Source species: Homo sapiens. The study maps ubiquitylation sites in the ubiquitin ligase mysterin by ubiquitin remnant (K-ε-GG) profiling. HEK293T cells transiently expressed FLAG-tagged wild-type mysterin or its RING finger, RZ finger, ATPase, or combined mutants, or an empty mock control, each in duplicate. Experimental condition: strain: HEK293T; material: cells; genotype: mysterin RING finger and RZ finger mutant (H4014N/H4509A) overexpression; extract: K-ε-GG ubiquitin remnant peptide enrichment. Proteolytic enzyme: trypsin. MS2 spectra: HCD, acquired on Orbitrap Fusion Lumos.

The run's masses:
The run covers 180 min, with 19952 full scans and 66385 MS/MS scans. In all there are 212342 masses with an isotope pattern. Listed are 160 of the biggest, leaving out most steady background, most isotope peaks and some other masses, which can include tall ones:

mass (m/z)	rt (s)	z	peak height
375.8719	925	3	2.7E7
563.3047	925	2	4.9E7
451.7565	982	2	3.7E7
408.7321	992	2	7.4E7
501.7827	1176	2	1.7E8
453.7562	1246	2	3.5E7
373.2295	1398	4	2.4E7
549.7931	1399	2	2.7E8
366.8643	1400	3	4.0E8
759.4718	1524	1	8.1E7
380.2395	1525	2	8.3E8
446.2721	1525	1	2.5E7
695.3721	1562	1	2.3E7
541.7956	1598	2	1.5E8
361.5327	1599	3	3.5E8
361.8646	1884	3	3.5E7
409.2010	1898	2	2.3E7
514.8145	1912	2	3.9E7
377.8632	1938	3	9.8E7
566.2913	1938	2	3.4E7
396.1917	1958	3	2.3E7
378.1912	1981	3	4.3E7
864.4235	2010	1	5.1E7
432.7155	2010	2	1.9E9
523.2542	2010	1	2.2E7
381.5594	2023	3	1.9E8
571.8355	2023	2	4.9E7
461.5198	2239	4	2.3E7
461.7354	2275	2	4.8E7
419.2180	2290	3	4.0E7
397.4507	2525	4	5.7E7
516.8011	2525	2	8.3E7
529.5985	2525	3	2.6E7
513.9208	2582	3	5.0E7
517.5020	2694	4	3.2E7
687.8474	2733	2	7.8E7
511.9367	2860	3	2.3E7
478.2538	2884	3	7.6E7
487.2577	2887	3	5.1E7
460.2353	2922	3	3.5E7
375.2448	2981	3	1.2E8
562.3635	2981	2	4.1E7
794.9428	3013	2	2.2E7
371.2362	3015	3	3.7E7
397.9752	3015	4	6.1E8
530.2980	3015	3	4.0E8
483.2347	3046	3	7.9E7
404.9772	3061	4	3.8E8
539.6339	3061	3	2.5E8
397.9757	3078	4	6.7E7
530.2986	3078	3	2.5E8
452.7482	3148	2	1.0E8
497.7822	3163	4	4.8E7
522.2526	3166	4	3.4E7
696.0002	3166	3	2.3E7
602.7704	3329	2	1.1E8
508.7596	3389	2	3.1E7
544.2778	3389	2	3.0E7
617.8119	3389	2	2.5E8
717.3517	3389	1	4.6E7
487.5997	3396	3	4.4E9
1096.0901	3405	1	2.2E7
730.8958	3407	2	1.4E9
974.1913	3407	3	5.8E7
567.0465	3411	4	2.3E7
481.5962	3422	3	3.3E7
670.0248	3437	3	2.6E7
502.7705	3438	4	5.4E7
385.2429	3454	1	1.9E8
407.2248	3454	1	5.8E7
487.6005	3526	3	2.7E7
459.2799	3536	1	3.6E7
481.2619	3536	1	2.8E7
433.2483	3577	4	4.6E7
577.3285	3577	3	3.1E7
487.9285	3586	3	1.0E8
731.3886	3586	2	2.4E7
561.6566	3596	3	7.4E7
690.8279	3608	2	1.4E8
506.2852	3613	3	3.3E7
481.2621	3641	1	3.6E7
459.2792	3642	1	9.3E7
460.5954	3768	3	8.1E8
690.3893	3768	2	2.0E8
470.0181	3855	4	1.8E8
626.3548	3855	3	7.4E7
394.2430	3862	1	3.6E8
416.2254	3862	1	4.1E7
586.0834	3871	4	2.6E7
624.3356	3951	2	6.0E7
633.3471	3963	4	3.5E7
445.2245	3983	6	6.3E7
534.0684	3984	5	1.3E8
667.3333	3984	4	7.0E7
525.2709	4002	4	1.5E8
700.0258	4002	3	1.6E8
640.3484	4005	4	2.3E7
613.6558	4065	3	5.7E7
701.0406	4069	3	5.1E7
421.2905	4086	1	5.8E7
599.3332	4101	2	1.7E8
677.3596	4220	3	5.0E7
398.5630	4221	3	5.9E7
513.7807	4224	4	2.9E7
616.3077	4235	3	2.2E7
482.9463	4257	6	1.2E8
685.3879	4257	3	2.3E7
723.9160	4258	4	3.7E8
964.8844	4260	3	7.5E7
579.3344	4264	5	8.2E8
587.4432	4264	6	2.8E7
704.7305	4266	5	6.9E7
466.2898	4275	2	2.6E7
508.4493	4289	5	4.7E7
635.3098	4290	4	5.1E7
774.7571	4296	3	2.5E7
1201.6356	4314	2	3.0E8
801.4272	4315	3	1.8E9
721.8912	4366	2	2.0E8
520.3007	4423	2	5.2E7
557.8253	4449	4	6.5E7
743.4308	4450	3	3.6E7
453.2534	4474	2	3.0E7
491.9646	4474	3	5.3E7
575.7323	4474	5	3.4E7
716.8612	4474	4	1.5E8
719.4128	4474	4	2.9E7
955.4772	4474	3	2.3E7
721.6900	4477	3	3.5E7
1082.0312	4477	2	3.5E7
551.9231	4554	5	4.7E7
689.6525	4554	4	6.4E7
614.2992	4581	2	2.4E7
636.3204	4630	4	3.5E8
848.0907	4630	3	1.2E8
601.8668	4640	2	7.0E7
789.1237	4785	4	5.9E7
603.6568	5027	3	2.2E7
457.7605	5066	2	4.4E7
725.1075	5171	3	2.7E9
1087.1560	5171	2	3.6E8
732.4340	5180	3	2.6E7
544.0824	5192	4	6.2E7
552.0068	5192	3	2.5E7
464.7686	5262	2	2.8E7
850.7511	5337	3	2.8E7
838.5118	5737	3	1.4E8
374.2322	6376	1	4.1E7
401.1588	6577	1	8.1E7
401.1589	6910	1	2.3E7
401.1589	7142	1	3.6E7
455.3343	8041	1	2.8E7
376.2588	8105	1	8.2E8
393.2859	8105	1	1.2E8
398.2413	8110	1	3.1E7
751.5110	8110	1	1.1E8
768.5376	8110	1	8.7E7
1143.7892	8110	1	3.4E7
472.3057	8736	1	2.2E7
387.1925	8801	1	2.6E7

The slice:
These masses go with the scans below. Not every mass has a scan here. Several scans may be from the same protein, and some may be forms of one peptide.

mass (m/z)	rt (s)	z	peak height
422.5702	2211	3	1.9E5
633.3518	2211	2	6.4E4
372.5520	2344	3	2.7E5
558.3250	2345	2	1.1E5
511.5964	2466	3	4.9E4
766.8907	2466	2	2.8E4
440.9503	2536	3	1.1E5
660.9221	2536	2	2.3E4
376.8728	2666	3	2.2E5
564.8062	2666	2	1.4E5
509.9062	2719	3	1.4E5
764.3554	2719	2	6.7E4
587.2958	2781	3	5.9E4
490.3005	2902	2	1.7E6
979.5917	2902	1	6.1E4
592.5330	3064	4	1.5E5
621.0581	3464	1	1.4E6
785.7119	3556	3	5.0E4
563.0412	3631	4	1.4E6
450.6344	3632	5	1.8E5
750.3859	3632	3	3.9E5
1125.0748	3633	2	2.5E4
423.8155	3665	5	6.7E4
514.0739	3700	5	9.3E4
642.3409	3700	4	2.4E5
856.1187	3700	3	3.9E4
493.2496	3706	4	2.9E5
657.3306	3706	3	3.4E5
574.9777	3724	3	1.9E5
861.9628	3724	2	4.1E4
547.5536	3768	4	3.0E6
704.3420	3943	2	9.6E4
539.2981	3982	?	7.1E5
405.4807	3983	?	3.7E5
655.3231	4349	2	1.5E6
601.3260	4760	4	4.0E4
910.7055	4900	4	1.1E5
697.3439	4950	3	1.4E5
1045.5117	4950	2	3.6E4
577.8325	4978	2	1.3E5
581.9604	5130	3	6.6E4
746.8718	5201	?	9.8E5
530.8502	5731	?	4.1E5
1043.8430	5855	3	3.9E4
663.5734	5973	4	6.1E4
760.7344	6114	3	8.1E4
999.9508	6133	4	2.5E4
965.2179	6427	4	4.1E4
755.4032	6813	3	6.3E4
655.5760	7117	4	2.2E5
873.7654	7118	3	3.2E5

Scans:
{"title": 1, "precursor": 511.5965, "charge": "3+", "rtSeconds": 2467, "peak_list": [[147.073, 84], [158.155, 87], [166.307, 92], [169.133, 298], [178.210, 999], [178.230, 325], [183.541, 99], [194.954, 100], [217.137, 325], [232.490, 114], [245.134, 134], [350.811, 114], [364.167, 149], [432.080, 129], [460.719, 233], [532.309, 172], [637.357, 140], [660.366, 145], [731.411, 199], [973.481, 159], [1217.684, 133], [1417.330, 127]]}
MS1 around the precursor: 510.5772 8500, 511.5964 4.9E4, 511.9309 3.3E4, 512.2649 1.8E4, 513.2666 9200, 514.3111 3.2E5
Peaks accounted for:
- y5, 532.31
- y6, 660.37
- y7, 731.41
- b2, 245.13
- a2, 217.14
Candidate peptides:
- LMEADK(gg)AQTGQVK	0.90
Source protein: Multidrug resistance-associated protein 1 (ABCC1, P33527)

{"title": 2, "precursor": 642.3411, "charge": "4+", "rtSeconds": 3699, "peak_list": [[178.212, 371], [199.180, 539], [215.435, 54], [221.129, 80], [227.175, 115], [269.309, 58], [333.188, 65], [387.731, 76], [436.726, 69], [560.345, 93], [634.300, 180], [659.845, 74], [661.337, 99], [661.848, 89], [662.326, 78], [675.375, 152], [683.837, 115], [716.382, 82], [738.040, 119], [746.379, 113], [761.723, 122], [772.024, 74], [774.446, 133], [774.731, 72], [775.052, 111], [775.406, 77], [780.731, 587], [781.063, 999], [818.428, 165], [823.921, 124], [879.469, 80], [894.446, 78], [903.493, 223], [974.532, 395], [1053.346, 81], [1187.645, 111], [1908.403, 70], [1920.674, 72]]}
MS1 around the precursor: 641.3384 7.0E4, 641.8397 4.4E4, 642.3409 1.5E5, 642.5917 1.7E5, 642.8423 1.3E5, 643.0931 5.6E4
Peaks accounted for:
- y3, 333.19
- y5, 560.35
- y6, 675.38
- y7, 774.45
- y7++, 387.73
- y8, 903.49
- y9, 974.53
- y11, 1187.65
- y12++, 659.85
- y15++, 823.92
- y19+++, 738.04
- y20+++, 761.72
- y21+++, 780.73
- y22+++, 818.43
- b2, 227.18
- a2, 199.18
- y21+++ iso1, 781.06
Candidate peptides:
- IIGAK(gg)DHASIQMNVAEVDKVTGR	0.99
Source protein: Small ribosomal subunit protein eS21 (RPS21, P63220)

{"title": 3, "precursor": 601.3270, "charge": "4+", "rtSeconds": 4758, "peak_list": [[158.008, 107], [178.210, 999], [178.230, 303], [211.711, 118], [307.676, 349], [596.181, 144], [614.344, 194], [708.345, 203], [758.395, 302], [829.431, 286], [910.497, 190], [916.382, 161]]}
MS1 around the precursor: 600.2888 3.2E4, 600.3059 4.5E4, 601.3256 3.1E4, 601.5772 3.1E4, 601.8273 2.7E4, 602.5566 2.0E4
Peaks accounted for:
- y5, 614.34
- y5++, 307.68
- y7, 758.40
- y8, 829.43
- y9-H2O, 910.50
Candidate peptides:
- FTGLSK(gg)EELLK(gg)VAGSPGWVR	0.30
Source protein: Amino acid transporter heavy chain SLC3A2 (SLC3A2, P08195), if the peptide is right

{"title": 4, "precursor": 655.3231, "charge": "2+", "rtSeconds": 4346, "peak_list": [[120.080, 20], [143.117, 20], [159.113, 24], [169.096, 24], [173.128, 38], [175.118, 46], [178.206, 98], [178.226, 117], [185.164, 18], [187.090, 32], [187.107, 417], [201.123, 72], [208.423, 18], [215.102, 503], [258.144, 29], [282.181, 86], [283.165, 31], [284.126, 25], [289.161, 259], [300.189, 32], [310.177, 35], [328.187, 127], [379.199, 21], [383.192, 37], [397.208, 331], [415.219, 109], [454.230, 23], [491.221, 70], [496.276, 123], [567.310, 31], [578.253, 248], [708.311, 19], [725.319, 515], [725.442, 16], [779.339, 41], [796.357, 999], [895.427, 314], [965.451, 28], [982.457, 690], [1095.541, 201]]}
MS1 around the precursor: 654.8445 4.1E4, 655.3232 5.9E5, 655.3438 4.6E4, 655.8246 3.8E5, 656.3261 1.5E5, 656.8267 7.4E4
Peaks accounted for:
- y1, 175.12
- y2, 289.16
- y4, 491.22
- y5, 578.25
- y6, 725.32
- y7, 796.36
- y8, 895.43
- y9, 982.46
- y10, 1095.54
- b2, 215.10
- b3, 328.19
- b4, 415.22
- y7-NH3, 779.34
- b3-H2O, 310.18
- b4-H2O, 397.21
- b5-H2O, 496.28
- b6-H2O, 567.31
- a2, 187.11
- a3, 300.19
- int(LS-CO), 173.13
- int(LS), 201.12
- int(SVA), 258.14
- Imm-F, 120.08
Candidate peptides:
- DVLSVAFSSDNR	0.99
Source protein: Small ribosomal subunit protein RACK1 (RACK1, P63244)

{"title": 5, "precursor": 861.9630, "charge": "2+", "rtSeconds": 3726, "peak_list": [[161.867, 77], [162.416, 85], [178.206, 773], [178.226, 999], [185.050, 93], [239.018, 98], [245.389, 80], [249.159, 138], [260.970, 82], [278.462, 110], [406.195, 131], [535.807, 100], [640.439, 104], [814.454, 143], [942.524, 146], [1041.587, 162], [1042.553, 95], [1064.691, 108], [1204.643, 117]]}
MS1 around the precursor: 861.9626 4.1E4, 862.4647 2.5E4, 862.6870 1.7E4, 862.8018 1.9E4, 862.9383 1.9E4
Peaks accounted for:
- y6, 814.45
- y7, 942.52
- y8, 1041.59
- y9, 1204.64
- b3, 406.20
- a2, 249.16
Candidate peptides:
- YIEIYVQK(gg)VNPSR	0.90
Source protein: Clathrin heavy chain 1 (CLTC, Q00610) (or a close relative)

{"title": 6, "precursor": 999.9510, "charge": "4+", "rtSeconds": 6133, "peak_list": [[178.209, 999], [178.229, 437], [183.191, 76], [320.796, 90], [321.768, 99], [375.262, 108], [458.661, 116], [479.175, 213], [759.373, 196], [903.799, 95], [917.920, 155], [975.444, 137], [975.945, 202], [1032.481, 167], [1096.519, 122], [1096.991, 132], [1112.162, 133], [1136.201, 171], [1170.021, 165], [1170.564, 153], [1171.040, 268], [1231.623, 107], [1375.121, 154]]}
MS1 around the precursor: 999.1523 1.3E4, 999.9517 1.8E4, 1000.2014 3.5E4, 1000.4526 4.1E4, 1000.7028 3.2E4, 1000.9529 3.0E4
Peaks accounted for:
- y12++, 759.37
- y15++, 917.92
- y16++, 975.44
- y19++, 1170.02
- y26+++, 1112.16
- b4, 479.18
- y16++ iso1, 975.95
Candidate peptides:
- ADYEIASK(gg)EQDFFFELDAMDHLQSFIADC(cam)DRR	0.60
Source protein: Putative RNA-binding protein Luc7-like 2 (LUC7L2, Q9Y383), if the peptide is right

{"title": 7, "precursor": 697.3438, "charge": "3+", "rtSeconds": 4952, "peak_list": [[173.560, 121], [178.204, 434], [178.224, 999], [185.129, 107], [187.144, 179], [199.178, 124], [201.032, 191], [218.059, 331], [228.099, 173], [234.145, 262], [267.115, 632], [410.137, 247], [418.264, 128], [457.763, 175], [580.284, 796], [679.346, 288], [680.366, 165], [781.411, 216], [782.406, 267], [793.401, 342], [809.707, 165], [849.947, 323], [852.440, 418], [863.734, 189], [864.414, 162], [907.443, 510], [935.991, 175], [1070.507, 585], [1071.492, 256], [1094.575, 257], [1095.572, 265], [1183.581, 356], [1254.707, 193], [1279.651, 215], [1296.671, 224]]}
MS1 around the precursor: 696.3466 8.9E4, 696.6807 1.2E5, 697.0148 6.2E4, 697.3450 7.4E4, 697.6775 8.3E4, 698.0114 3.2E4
Peaks accounted for:
- y5, 580.28
- y6, 679.35
- y7, 793.40
- y9, 1070.51
- y11, 1296.67
- b3, 410.14
- b7, 907.44
- b9, 1183.58
- y11-NH3, 1279.65
- a2, 267.12
Candidate peptides:
- MYDAAK(gg)LLYNNVSNFGR	0.99
Source protein: Clathrin heavy chain 1 (CLTC, Q00610)

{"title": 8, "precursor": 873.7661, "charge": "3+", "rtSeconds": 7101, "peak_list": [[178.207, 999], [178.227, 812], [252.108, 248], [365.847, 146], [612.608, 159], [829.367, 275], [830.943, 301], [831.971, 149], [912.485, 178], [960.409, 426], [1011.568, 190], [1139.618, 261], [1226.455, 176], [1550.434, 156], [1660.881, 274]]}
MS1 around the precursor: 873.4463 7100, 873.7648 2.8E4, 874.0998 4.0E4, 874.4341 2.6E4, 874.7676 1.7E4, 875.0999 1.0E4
Peaks accounted for:
- y7, 912.49
- y8, 1011.57
- y9, 1139.62
- b2, 252.11
- b7, 829.37
- b8, 960.41
Candidate peptides:
- HNIMDFAMPYFIQVMKEYLTK	0.90
Source protein: Clathrin heavy chain 1 (CLTC, Q00610)

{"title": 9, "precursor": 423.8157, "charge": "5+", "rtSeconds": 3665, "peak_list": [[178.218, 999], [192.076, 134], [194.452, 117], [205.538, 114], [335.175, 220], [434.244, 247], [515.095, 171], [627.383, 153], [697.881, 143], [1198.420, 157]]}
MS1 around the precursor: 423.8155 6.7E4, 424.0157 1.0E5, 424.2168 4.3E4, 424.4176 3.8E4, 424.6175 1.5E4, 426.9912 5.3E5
Peaks accounted for:
- y3, 335.18
- y4, 434.24
Candidate peptides:
- INFDKYHPGYFGK(gg)VGMK	0.35
- INFDK(gg)YHPGYFGKVGMK	0.20
Too few site-determining ions to place the modification firmly.
Source protein: Large ribosomal subunit protein uL15 (RPL27A, P46776), if the peptide is right

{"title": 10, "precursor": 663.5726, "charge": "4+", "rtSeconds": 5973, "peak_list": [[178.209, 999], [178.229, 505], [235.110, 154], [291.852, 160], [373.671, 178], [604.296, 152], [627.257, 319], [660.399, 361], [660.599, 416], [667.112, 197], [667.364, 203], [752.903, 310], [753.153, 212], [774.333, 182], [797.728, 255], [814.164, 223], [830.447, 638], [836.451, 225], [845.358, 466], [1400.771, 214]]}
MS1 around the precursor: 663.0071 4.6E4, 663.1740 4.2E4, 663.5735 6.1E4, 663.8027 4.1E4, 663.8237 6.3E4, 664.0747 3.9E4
Peaks accounted for:
- y13++, 830.45
- b5, 627.26
- b6, 774.33
- b7, 845.36
Candidate peptides:
- HNIM(ox)DFAM(ox)PYFIQVMKEYLTK	0.55
Source protein: Clathrin heavy chain 1 (CLTC, Q00610), if the peptide is right

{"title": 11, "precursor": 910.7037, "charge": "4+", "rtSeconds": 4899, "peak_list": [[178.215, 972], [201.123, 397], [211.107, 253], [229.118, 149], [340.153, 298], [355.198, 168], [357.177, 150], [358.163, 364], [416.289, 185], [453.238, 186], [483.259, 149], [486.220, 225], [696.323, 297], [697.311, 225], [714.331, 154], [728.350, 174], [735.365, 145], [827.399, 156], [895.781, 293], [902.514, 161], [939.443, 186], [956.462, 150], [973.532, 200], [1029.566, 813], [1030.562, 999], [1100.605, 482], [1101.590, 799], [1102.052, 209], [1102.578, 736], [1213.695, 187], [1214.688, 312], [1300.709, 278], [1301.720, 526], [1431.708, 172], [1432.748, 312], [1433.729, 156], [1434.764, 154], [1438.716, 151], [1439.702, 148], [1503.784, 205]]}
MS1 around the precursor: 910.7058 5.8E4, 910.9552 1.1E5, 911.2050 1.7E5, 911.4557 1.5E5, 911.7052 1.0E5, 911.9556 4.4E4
Peaks accounted for:
- y4, 416.29
- y9, 1029.57
- y10, 1100.61
- y11, 1213.70
- y12, 1300.71
- b2, 229.12
- b3, 358.16
- b6, 714.33
- b7, 827.40
- b8, 956.46
- b12, 1438.72
- b2-H2O, 211.11
- b3-H2O, 340.15
- b4-H2O, 453.24
- b6-H2O, 696.32
- b6-NH3, 697.31
- b8-NH3, 939.44
- a2, 201.12
- int(PEK), 355.20
- int(ELN), 357.18
- int(PEKQ), 483.26
- int(ELNE), 486.22
- y9 iso1, 1030.56
Candidate peptides:
- EVELNELEPEKQPMNAASGAAMSLAGAEK(gg)NGLVK	0.90
Source protein: Amino acid transporter heavy chain SLC3A2 (SLC3A2, P08195)

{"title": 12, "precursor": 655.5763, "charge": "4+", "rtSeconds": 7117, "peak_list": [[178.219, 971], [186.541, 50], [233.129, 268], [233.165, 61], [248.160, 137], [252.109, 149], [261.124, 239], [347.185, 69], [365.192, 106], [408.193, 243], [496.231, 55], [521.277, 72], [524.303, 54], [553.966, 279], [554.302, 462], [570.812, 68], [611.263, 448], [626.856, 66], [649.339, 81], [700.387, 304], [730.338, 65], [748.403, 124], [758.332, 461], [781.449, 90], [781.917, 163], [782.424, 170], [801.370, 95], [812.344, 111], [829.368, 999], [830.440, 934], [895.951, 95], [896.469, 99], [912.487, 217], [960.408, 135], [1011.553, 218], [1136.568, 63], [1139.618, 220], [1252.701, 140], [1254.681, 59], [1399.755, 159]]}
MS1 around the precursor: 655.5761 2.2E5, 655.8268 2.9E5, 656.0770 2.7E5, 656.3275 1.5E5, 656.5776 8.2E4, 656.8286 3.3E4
Same neutral mass as scan 8, in a different charge state and at about the same time. The peaks in common include scan 8's b2, b7, b8, y7, y8 and y9.
Peaks accounted for:
- y2, 248.16
- y4, 524.30
- y6, 781.45
- y7, 912.49
- y8, 1011.55
- y9, 1139.62
- y10, 1252.70
- y10++, 626.86
- y11, 1399.76
- y11++, 700.39
- y12++, 781.92
- y13++, 830.44
- y13+++, 553.97
- y14++, 895.95
- b2, 252.11
- b3, 365.19
- b4, 496.23
- b5, 611.26
- b6, 758.33
- b7, 829.37
- b8, 960.41
- b3-H2O, 347.19
- b7-NH3, 812.34
- a6, 730.34
- a7, 801.37
- int(PY-CO), 233.13
- int(PY), 261.12
- int(PYF), 408.19
- int(PYFI), 521.28
- int(PYFIQ), 649.34
- int(PYFIQV), 748.40
- y13+++ iso1, 554.30
- y12++ iso1, 782.42
Candidate peptides:
- HNIMDFAMPYFIQVMKEYLTK	0.99
Source protein: Clathrin heavy chain 1 (CLTC, Q00610)

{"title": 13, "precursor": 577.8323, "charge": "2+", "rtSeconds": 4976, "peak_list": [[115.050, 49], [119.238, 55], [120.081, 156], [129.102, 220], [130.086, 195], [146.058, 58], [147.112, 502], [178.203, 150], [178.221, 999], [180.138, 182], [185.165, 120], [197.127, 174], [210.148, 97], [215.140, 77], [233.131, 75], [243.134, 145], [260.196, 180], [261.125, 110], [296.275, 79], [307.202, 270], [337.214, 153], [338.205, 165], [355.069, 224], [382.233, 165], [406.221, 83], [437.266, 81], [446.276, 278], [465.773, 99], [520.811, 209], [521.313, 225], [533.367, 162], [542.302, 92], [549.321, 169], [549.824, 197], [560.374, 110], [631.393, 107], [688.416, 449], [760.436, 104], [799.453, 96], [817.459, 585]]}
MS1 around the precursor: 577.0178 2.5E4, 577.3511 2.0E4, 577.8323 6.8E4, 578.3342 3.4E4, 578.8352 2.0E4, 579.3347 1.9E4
Peaks accounted for:
- y1, 147.11
- y2, 260.20
- y3, 446.28
- y4, 688.42
- y5, 817.46
- y6++, 465.77
- b3, 338.21
- y1-H2O, 129.10
- y1-NH3, 130.09
- y5-H2O, 799.45
- a2, 197.13
Candidate peptides:
- (pyro)-QLLEK(gg)WLK	0.99
Source protein: Clathrin heavy chain 1 (CLTC, Q00610) (or a close relative)

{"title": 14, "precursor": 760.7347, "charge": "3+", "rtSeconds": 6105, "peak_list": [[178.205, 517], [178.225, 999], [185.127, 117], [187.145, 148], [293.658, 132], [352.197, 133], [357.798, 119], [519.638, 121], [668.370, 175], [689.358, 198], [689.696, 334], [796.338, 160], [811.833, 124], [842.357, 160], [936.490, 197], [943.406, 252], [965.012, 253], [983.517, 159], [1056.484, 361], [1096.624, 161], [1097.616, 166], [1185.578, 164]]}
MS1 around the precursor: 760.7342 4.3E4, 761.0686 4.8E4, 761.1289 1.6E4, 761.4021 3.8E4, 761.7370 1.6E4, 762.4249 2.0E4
Peaks accounted for:
- y6, 796.34
- y7, 943.41
- y8, 1056.48
- y15++, 936.49
- y16++, 965.01
- y17+++, 689.36
- b3, 352.20
- b9, 983.52
- b10, 1096.62
- a2, 187.15
- y17+++ iso1, 689.70
Candidate peptides:
- TIHGLIYNALKLFMEM(ox)NQK	0.65
- TIHGLIYNALKLFM(ox)EMNQK	0.25
Too few site-determining ions to place the modification firmly.
Source protein: Serine/threonine-protein phosphatase 2A 56 kDa regulatory subunit delta isoform (PPP2R5D, Q14738) (or a close relative)

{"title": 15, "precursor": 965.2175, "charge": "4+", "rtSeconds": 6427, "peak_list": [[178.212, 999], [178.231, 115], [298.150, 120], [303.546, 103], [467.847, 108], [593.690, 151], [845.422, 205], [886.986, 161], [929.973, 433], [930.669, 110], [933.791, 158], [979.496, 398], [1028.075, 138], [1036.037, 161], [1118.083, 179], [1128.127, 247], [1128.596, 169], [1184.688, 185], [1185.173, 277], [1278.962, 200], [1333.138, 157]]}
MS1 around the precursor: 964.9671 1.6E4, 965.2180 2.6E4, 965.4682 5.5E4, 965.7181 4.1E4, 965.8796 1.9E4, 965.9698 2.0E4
Peaks accounted for:
- y15++, 929.97
- y16++, 979.50
- y17++, 1036.04
- y22++, 1333.14
Candidate peptides:
- FQSSAVMALQEAC(cam)EAYLVGLFEDTNLC(cam)AIHAK(gg)R via the M+1 peak	0.60
Source protein: Histone H3.1 (H3C1, P68431), if the peptide is right

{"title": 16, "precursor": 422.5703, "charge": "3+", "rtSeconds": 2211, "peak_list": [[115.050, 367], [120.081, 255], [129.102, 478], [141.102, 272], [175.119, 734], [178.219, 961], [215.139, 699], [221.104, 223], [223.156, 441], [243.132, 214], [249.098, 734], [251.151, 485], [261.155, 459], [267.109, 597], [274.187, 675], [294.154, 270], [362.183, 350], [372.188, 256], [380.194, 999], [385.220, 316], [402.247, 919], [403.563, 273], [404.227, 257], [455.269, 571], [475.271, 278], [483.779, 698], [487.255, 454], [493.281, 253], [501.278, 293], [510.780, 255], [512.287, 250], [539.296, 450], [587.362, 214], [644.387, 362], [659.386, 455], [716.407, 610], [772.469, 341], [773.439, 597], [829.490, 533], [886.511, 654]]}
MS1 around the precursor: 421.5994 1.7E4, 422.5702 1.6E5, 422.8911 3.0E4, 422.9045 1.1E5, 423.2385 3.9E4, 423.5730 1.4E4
Peaks accounted for:
- y1, 175.12
- y2, 274.19
- y3, 402.25
- y4, 644.39
- y5, 773.44
- y6, 886.51
- y7++, 512.29
- b2, 243.13
- b3, 380.19
- b4, 493.28
- y3-NH3, 385.22
- b3-H2O, 362.18
- b4-H2O, 475.27
- a2, 215.14
Candidate peptides:
- LEHLEK(gg)QVR	0.99
Source protein: BRI3-binding protein (BRI3BP, Q8WY22)

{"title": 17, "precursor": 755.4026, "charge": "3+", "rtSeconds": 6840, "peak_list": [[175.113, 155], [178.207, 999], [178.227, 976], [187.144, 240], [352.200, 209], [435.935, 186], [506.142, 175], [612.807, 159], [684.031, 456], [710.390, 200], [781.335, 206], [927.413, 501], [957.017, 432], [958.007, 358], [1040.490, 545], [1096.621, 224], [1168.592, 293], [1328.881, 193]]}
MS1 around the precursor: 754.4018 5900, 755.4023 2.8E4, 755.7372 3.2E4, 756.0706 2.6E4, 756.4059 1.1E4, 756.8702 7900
Peaks accounted for:
- y7, 927.41
- y8, 1040.49
- y9, 1168.59
- y16++, 957.02
- y17+++, 684.03
- b3, 352.20
- b10, 1096.62
- a2, 187.14
Candidate peptides:
- TIHGLIYNALKLFMEMNQK	0.60
Source protein: Serine/threonine-protein phosphatase 2A 56 kDa regulatory subunit delta isoform (PPP2R5D, Q14738) (or a close relative), if the peptide is right

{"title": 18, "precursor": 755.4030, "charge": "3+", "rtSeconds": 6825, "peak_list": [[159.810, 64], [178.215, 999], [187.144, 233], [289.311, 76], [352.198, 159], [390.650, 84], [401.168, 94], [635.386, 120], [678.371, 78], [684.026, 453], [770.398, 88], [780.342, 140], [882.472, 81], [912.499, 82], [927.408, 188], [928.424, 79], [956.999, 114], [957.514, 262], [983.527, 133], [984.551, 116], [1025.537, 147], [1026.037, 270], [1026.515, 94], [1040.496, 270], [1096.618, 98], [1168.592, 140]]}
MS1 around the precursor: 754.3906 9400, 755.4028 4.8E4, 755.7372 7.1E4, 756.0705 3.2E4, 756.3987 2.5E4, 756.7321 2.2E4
Peaks accounted for:
- y6, 780.34
- y7, 927.41
- y8, 1040.50
- y9, 1168.59
- y16++, 957.00
- y17++, 1025.54
- y17+++, 684.03
- b3, 352.20
- b6, 635.39
- b8, 912.50
- b9, 983.53
- b10, 1096.62
- a2, 187.14
- y17++ iso1, 1026.04
Candidate peptides:
- TIHGLIYNALKLFMEMNQK	0.99
Source protein: Serine/threonine-protein phosphatase 2A 56 kDa regulatory subunit delta isoform (PPP2R5D, Q14738) (or a close relative)

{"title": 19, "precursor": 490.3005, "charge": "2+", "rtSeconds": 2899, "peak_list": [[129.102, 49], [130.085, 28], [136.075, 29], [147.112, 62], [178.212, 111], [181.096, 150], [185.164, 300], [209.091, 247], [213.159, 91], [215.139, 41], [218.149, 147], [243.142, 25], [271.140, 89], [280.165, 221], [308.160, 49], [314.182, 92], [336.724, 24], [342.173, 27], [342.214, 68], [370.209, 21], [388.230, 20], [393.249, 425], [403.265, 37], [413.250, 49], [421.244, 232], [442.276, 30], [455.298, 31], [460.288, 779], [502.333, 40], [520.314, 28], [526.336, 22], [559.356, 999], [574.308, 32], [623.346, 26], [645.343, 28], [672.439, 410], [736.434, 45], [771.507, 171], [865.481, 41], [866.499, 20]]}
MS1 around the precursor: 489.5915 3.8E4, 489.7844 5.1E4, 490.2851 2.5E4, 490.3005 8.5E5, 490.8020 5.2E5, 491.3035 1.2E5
Peaks accounted for:
- y1, 147.11
- y2, 218.15
- y3, 460.29
- y4, 559.36
- y5, 672.44
- y5++, 336.72
- y6, 771.51
- b2, 209.09
- b3, 308.16
- b4, 421.24
- b5, 520.31
- y1-H2O, 129.10
- y1-NH3, 130.09
- y3-H2O, 442.28
- a2, 181.10
- a3, 280.17
- a4, 393.25
- int(VI-CO), 185.16
- int(VI), 213.16
- int(K(gg)A), 314.18
- int(VK(gg)), 342.21
- int(VK(gg)A), 413.25
- int(IVK(gg)), 455.30
- int(IVK(gg)A), 526.34
Candidate peptides:
- (pyro)-QPVIVK(gg)AK	0.99
Source protein: Large ribosomal subunit protein uL15 (RPL27A, P46776)

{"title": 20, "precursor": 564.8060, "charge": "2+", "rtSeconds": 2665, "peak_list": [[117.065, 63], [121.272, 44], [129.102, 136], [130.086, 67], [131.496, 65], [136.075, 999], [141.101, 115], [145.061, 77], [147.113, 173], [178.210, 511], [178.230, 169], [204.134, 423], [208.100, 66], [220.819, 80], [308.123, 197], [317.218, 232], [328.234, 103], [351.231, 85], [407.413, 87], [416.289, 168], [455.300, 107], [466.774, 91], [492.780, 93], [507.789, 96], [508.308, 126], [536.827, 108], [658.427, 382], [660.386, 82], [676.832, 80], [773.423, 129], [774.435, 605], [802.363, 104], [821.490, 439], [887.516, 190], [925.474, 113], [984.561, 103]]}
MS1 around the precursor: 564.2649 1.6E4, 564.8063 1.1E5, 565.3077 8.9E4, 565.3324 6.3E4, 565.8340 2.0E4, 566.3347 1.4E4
Peaks accounted for:
- y1, 147.11
- y2, 204.13
- y3, 317.22
- y4, 416.29
- y5, 658.43
- y6, 821.49
- y7, 984.56
- y7++, 492.78
- b2, 145.06
- b3, 308.12
- b7, 925.47
- y1-H2O, 129.10
- y1-NH3, 130.09
- a2, 117.07
- int(K(gg)VL), 455.30
- Imm-Y, 136.08
Candidate peptides:
- SGYYK(gg)VLGK	0.99
Source protein: Large ribosomal subunit protein uL15 (RPL27A, P46776)

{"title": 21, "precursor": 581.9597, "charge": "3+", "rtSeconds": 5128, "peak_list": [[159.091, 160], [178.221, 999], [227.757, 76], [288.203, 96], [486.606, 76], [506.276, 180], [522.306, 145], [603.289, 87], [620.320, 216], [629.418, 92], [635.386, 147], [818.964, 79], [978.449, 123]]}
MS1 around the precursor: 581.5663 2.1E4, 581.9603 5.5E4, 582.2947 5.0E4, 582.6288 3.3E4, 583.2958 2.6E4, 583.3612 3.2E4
Peaks accounted for:
- y2, 288.20
- y4, 506.28
- y5, 620.32
- y8, 978.45
- b5, 522.31
- b6, 635.39
- y5-NH3, 603.29
- Imm-W, 159.09
Candidate peptides:
- THLGLIMDGWNSMIR	0.90
Source protein: Phosphatidylinositol-3-phosphatase SAC1 (SACM1L, Q9NTJ5)

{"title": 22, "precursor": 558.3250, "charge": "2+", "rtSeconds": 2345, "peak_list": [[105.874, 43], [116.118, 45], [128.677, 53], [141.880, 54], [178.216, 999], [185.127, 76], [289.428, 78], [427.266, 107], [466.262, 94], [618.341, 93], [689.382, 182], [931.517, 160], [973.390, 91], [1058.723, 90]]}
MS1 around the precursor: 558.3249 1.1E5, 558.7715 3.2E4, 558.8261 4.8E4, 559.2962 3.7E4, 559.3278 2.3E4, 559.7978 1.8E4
Peaks accounted for:
- y6, 618.34
- y7, 689.38
- y8, 931.52
- y8++, 466.26
- b2, 185.13
- b3, 427.27
Candidate peptides:
- LAK(gg)ADGIVSK	0.90
Source protein: Small ribosomal subunit protein eS21 (RPS21, P63220)

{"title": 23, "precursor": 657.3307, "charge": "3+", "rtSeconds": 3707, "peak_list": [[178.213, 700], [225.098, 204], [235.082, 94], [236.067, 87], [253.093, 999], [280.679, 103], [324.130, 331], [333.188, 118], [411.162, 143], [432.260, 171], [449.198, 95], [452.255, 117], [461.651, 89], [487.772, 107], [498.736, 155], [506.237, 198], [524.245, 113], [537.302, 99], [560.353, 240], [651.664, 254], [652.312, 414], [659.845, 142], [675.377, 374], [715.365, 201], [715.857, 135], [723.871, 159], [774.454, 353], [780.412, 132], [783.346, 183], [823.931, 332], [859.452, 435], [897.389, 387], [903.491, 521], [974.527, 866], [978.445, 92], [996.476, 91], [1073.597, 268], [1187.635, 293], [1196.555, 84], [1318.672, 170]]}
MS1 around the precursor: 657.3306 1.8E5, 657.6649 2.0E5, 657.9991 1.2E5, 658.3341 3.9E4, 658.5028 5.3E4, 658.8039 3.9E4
Compared with scan 2, the neutral mass is about 596.37 Da lighter. Shared peaks include scan 2's y5, y6, y7, y8, y9, y11, y12++ and y15++.
Peaks accounted for:
- y3, 333.19
- y4, 432.26
- y5, 560.35
- y5++, 280.68
- y6, 675.38
- y7, 774.45
- y8, 903.49
- y8++, 452.26
- y9, 974.53
- y9++, 487.77
- y10, 1073.60
- y10++, 537.30
- y11, 1187.64
- y12, 1318.67
- y12++, 659.85
- y13++, 723.87
- y14++, 780.41
- y15++, 823.93
- y16++, 859.45
- b2, 253.09
- b3, 324.13
- b4, 411.16
- b5, 524.25
- b6, 652.31
- b7, 783.35
- b8, 897.39
- b8++, 449.20
- b9++, 498.74
- b11, 1196.56
- y13-NH3++, 715.37
- b2-H2O, 235.08
- b5-H2O, 506.24
- b9-H2O, 978.45
- a2, 225.10
- precursor-NH3+++, 651.66
Candidate peptides:
- DHASIQMNVAEVDKVTGR	0.99
Source protein: Small ribosomal subunit protein eS21 (RPS21, P63220)

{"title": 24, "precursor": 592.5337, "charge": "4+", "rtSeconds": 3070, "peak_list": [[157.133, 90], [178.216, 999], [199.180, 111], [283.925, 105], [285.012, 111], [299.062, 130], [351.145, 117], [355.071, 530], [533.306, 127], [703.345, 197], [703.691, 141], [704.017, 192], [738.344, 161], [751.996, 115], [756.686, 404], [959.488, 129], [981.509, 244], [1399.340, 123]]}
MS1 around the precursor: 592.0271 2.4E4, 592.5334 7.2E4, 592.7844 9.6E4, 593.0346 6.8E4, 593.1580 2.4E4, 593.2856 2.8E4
Peaks accounted for:
- y5, 533.31
- y9, 981.51
- y17+++, 703.35
- y18+++, 756.69
Candidate peptides:
- VC(cam)K(gg)SHLLNC(cam)C(cam)PHDVLSGTR	0.60
Source protein: Putative RNA-binding protein Luc7-like 2 (LUC7L2, Q9Y383), if the peptide is right

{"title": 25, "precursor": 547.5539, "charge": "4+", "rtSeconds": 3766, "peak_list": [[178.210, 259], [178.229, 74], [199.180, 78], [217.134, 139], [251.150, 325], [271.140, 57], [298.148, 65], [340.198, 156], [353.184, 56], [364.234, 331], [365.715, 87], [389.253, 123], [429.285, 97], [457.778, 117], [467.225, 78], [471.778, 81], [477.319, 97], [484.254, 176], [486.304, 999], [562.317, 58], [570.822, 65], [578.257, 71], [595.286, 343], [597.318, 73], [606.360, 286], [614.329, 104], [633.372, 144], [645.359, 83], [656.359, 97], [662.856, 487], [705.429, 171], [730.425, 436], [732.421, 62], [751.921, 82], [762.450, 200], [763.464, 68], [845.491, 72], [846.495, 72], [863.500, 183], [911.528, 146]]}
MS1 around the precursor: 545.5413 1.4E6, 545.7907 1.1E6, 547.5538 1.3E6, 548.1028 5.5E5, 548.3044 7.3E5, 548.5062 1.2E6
Peaks accounted for:
- y2, 389.25
- y3, 486.30
- y4, 633.37
- y5, 730.43
- y5++, 365.72
- y10++, 614.33
- y11++, 662.86
- b2, 251.15
- b3, 364.23
- b4, 477.32
- b5, 606.36
- b6, 705.43
- b7, 762.45
- b8, 863.50
- b8-H2O, 845.49
- b9-H2O++, 471.78
- b11-H2O++, 570.82
- b13-H2O++, 656.36
- int(PK(gg)), 340.20
- int(GTPP), 353.18
- int(PPTGN), 467.23
- int(PPTGNQ), 595.29
- b8-H2O iso1, 846.50
Candidate peptides:
- LHIIEVGTPPTGNQPFPK(gg)K	0.98
Source protein: Clathrin heavy chain 1 (CLTC, Q00610)

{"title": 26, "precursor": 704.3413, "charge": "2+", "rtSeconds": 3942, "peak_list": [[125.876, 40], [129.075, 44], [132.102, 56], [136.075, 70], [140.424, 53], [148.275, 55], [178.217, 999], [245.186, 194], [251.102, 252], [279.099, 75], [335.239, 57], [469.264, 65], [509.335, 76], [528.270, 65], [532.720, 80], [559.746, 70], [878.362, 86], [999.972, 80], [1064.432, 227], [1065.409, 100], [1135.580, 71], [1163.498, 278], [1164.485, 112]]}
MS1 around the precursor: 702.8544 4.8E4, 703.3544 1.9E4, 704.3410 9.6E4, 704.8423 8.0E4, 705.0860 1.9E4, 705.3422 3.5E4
Peaks accounted for:
- y1, 132.10
- y2, 245.19
- b2, 279.10
- b6, 878.36
- b8, 1064.43
- b8++, 532.72
- b9, 1163.50
- a2, 251.10
- Imm-Y, 136.08
Candidate peptides:
- DYQDNK(gg)ADVIL	0.99
Source protein: Eukaryotic translation initiation factor 1A, X-chromosomal (EIF1AX, P47813) (or a close relative)

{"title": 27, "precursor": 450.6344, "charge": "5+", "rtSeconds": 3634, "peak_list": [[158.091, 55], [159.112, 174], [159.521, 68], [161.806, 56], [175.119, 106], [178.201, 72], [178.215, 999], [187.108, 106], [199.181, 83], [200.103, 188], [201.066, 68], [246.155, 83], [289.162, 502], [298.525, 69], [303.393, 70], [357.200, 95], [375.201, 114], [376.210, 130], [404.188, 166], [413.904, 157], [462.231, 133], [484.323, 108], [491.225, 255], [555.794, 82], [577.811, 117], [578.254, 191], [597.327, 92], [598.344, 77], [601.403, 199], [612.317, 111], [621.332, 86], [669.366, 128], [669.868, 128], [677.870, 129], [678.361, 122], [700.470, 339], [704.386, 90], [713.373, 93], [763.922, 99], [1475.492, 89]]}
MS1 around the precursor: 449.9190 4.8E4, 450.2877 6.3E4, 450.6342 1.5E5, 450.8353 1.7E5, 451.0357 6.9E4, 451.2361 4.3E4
Compared with scan 4, this peptide measures about 939.50 Da heavier. Recurring here: scan 4's y1, y2, y4 and y5.
Peaks accounted for:
- y1, 175.12
- y2, 289.16
- y3, 404.19
- y4, 491.23
- y5, 578.25
- b5, 597.33
- b9++, 577.81
- b11++, 677.87
- y1-NH3, 158.09
Candidate peptides:
- RFVGHTK(gg)DVLSVAFSSDNR	0.90
Source protein: Small ribosomal subunit protein RACK1 (RACK1, P63244)

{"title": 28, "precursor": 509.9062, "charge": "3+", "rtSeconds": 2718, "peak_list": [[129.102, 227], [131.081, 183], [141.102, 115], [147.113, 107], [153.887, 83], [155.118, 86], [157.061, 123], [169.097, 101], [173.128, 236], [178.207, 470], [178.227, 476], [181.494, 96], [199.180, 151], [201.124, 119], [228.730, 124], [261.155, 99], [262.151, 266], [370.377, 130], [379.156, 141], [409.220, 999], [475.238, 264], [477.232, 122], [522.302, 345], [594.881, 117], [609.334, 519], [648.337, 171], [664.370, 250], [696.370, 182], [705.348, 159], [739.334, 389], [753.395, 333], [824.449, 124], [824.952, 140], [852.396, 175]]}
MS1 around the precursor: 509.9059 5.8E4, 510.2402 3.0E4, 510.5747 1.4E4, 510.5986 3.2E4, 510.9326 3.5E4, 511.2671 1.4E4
Peaks accounted for:
- y2, 262.15
- y3, 409.22
- y4, 522.30
- y5, 609.33
- y6, 696.37
- y7, 753.40
- b7-H2O++, 379.16
Candidate peptides:
- DK(gg)ESGGSGSSLFSR	0.90
Source protein: Monocarboxylate transporter 10 (SLC16A10, Q8TF71)

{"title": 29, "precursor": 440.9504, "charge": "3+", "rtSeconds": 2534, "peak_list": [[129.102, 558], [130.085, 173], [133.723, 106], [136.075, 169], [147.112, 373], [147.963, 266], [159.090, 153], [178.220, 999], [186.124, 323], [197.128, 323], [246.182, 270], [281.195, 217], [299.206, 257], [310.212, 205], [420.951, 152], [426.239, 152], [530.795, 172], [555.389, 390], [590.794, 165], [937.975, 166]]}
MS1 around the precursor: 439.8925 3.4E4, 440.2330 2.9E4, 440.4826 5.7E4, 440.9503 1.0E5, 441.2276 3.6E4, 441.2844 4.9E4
Peaks accounted for:
- y1, 147.11
- y2, 246.18
- y5, 555.39
- b2, 186.12
- b3, 299.21
- y1-H2O, 129.10
- y1-NH3, 130.09
- b3-H2O, 281.20
- int(PVI), 310.21
Candidate peptides:
- GKLPK(gg)QPVIVK	0.99
Source protein: Large ribosomal subunit protein uL15 (RPL27A, P46776)

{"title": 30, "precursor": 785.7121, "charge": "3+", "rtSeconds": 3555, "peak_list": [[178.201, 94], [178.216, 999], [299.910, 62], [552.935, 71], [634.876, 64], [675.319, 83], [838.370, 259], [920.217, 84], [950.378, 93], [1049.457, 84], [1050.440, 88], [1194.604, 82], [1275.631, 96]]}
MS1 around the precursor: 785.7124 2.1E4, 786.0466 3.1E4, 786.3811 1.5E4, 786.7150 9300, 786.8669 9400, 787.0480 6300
Peaks accounted for:
- y7, 838.37
- b8, 950.38
- b9, 1049.46
- b11, 1275.63
Candidate peptides:
- DYQDNKADVILK(gg)YNADEAR	0.60
Source protein: Eukaryotic translation initiation factor 1A, X-chromosomal (EIF1AX, P47813) (or a close relative), if the peptide is right

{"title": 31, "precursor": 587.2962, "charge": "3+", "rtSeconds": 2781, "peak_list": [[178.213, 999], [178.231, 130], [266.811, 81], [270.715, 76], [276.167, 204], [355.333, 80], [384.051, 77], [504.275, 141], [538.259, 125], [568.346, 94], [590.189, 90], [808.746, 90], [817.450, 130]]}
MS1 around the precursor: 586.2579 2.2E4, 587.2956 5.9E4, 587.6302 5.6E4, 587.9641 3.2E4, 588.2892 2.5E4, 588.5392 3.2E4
Peaks accounted for:
- y2, 276.17
- y4, 504.28
- y6, 817.45
- b5, 538.26
Candidate peptides:
- HESLAQYNAK(gg)LDTR	0.90
Source protein: Phosphatidylinositol 3-kinase regulatory subunit beta (PIK3R2, O00459)

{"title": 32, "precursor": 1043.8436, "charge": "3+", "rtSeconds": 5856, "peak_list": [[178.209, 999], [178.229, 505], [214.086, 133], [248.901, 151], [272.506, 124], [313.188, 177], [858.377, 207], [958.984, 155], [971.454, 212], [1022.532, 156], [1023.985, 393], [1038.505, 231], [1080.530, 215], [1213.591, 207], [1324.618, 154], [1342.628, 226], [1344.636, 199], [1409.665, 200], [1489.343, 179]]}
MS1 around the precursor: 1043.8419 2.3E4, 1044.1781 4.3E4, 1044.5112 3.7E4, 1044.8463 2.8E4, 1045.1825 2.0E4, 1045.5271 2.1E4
Peaks accounted for:
- y6, 858.38
- y7, 971.45
- y9, 1213.59
- y10, 1342.63
- b3, 313.19
- b17++, 958.98
- y10-H2O, 1324.62
Candidate peptides:
- LAQMC(cam)GLHIVVHADELEELINYYQDR	0.60
Source protein: Clathrin heavy chain 1 (CLTC, Q00610), if the peptide is right

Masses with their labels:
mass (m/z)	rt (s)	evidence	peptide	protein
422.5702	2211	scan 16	LEHLEK(gg)QVR	BRI3BP
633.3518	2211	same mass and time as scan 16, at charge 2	LEHLEK(gg)QVR	BRI3BP
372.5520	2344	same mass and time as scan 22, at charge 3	LAK(gg)ADGIVSK	RPS21
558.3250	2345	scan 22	LAK(gg)ADGIVSK	RPS21
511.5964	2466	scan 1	LMEADK(gg)AQTGQVK	ABCC1
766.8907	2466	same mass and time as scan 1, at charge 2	LMEADK(gg)AQTGQVK	ABCC1
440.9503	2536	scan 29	GKLPK(gg)QPVIVK	RPL27A
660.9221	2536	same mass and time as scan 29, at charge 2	GKLPK(gg)QPVIVK	RPL27A
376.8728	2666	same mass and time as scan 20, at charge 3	SGYYK(gg)VLGK	RPL27A
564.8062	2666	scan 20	SGYYK(gg)VLGK	RPL27A
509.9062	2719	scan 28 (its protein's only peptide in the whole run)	DK(gg)ESGGSGSSLFSR	SLC16A10 (rests on one peptide)
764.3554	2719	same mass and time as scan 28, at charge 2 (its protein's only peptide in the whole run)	DK(gg)ESGGSGSSLFSR	SLC16A10 (rests on one peptide)
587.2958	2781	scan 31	HESLAQYNAK(gg)LDTR	PIK3R2
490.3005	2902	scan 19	(pyro)-QPVIVK(gg)AK	RPL27A
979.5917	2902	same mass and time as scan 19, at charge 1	(pyro)-QPVIVK(gg)AK	RPL27A
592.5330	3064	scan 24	VC(cam)K(gg)SHLLNC(cam)C(cam)PHDVLSGTR (uncertain)	LUC7L2, if the peptide is right
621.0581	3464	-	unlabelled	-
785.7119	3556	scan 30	DYQDNKADVILK(gg)YNADEAR (uncertain)	EIF1AX (or a close relative), if the peptide is right
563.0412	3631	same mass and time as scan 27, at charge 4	RFVGHTK(gg)DVLSVAFSSDNR	RACK1
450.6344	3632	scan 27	RFVGHTK(gg)DVLSVAFSSDNR	RACK1
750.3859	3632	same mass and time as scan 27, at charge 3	RFVGHTK(gg)DVLSVAFSSDNR	RACK1
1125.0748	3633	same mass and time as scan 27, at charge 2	RFVGHTK(gg)DVLSVAFSSDNR	RACK1
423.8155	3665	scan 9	INFDKYHPGYFGK(gg)VGMK (only a guess)	RPL27A, if the peptide is right
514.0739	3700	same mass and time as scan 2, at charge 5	IIGAK(gg)DHASIQMNVAEVDKVTGR	RPS21
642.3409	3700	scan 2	IIGAK(gg)DHASIQMNVAEVDKVTGR	RPS21
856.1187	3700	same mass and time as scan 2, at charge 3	IIGAK(gg)DHASIQMNVAEVDKVTGR	RPS21
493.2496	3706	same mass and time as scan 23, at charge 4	DHASIQMNVAEVDKVTGR	RPS21
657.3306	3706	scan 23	DHASIQMNVAEVDKVTGR	RPS21
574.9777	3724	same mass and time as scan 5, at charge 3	YIEIYVQK(gg)VNPSR	CLTC (or a close relative)
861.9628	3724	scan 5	YIEIYVQK(gg)VNPSR	CLTC (or a close relative)
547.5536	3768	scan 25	LHIIEVGTPPTGNQPFPK(gg)K	CLTC
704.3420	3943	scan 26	DYQDNK(gg)ADVIL	EIF1AX (or a close relative)
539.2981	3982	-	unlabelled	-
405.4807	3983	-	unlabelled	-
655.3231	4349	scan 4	DVLSVAFSSDNR	RACK1
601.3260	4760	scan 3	FTGLSK(gg)EELLK(gg)VAGSPGWVR (only a guess)	SLC3A2, if the peptide is right
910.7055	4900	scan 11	EVELNELEPEKQPMNAASGAAMSLAGAEK(gg)NGLVK	SLC3A2
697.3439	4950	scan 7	MYDAAK(gg)LLYNNVSNFGR	CLTC
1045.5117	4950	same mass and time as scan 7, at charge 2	MYDAAK(gg)LLYNNVSNFGR	CLTC
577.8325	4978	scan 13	(pyro)-QLLEK(gg)WLK	CLTC (or a close relative)
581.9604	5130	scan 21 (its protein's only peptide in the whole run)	THLGLIMDGWNSMIR	SACM1L (rests on one peptide)
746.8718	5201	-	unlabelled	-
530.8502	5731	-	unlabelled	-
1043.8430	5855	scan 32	LAQMC(cam)GLHIVVHADELEELINYYQDR (uncertain)	CLTC, if the peptide is right
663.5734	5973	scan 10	HNIM(ox)DFAM(ox)PYFIQVMKEYLTK (uncertain)	CLTC, if the peptide is right
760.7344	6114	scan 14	TIHGLIYNALKLFMEM(ox)NQK (site uncertain)	PPP2R5D (or a close relative)
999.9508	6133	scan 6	ADYEIASK(gg)EQDFFFELDAMDHLQSFIADC(cam)DRR (uncertain)	LUC7L2, if the peptide is right
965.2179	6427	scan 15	FQSSAVMALQEAC(cam)EAYLVGLFEDTNLC(cam)AIHAK(gg)R via the M+1 peak (uncertain)	H3C1, if the peptide is right
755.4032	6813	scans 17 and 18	TIHGLIYNALKLFMEMNQK	PPP2R5D (or a close relative)
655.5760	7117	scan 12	HNIMDFAMPYFIQVMKEYLTK	CLTC
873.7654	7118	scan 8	HNIMDFAMPYFIQVMKEYLTK	CLTC

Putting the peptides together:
- Scans 2, 22 and 23: 3 peptides of Small ribosomal subunit protein eS21 (RPS21, P63220). These scans cover residues 23-45 and 72-81 of its 83 residues.
- Scans 4 and 27: 2 peptides of Small ribosomal subunit protein RACK1 (RACK1, P63244). These scans cover residues 100-118 of its 317 residues.
- Scans 5, 7, 8, 12, 13 and 25: 5 peptides of Clathrin heavy chain 1 (CLTC, Q00610). These scans cover residues 228-246, 446-453, 799-811, 1210-1226 and 1589-1609 of its 1675 residues. 2 of the peptides could also come from a close relative. Scans 10 and 32 may belong here too.
- Scans 19, 20 and 29: 3 peptides of Large ribosomal subunit protein uL15 (RPL27A, P46776). These scans cover residues 106-127 of its 148 residues. Scan 9 may belong here too.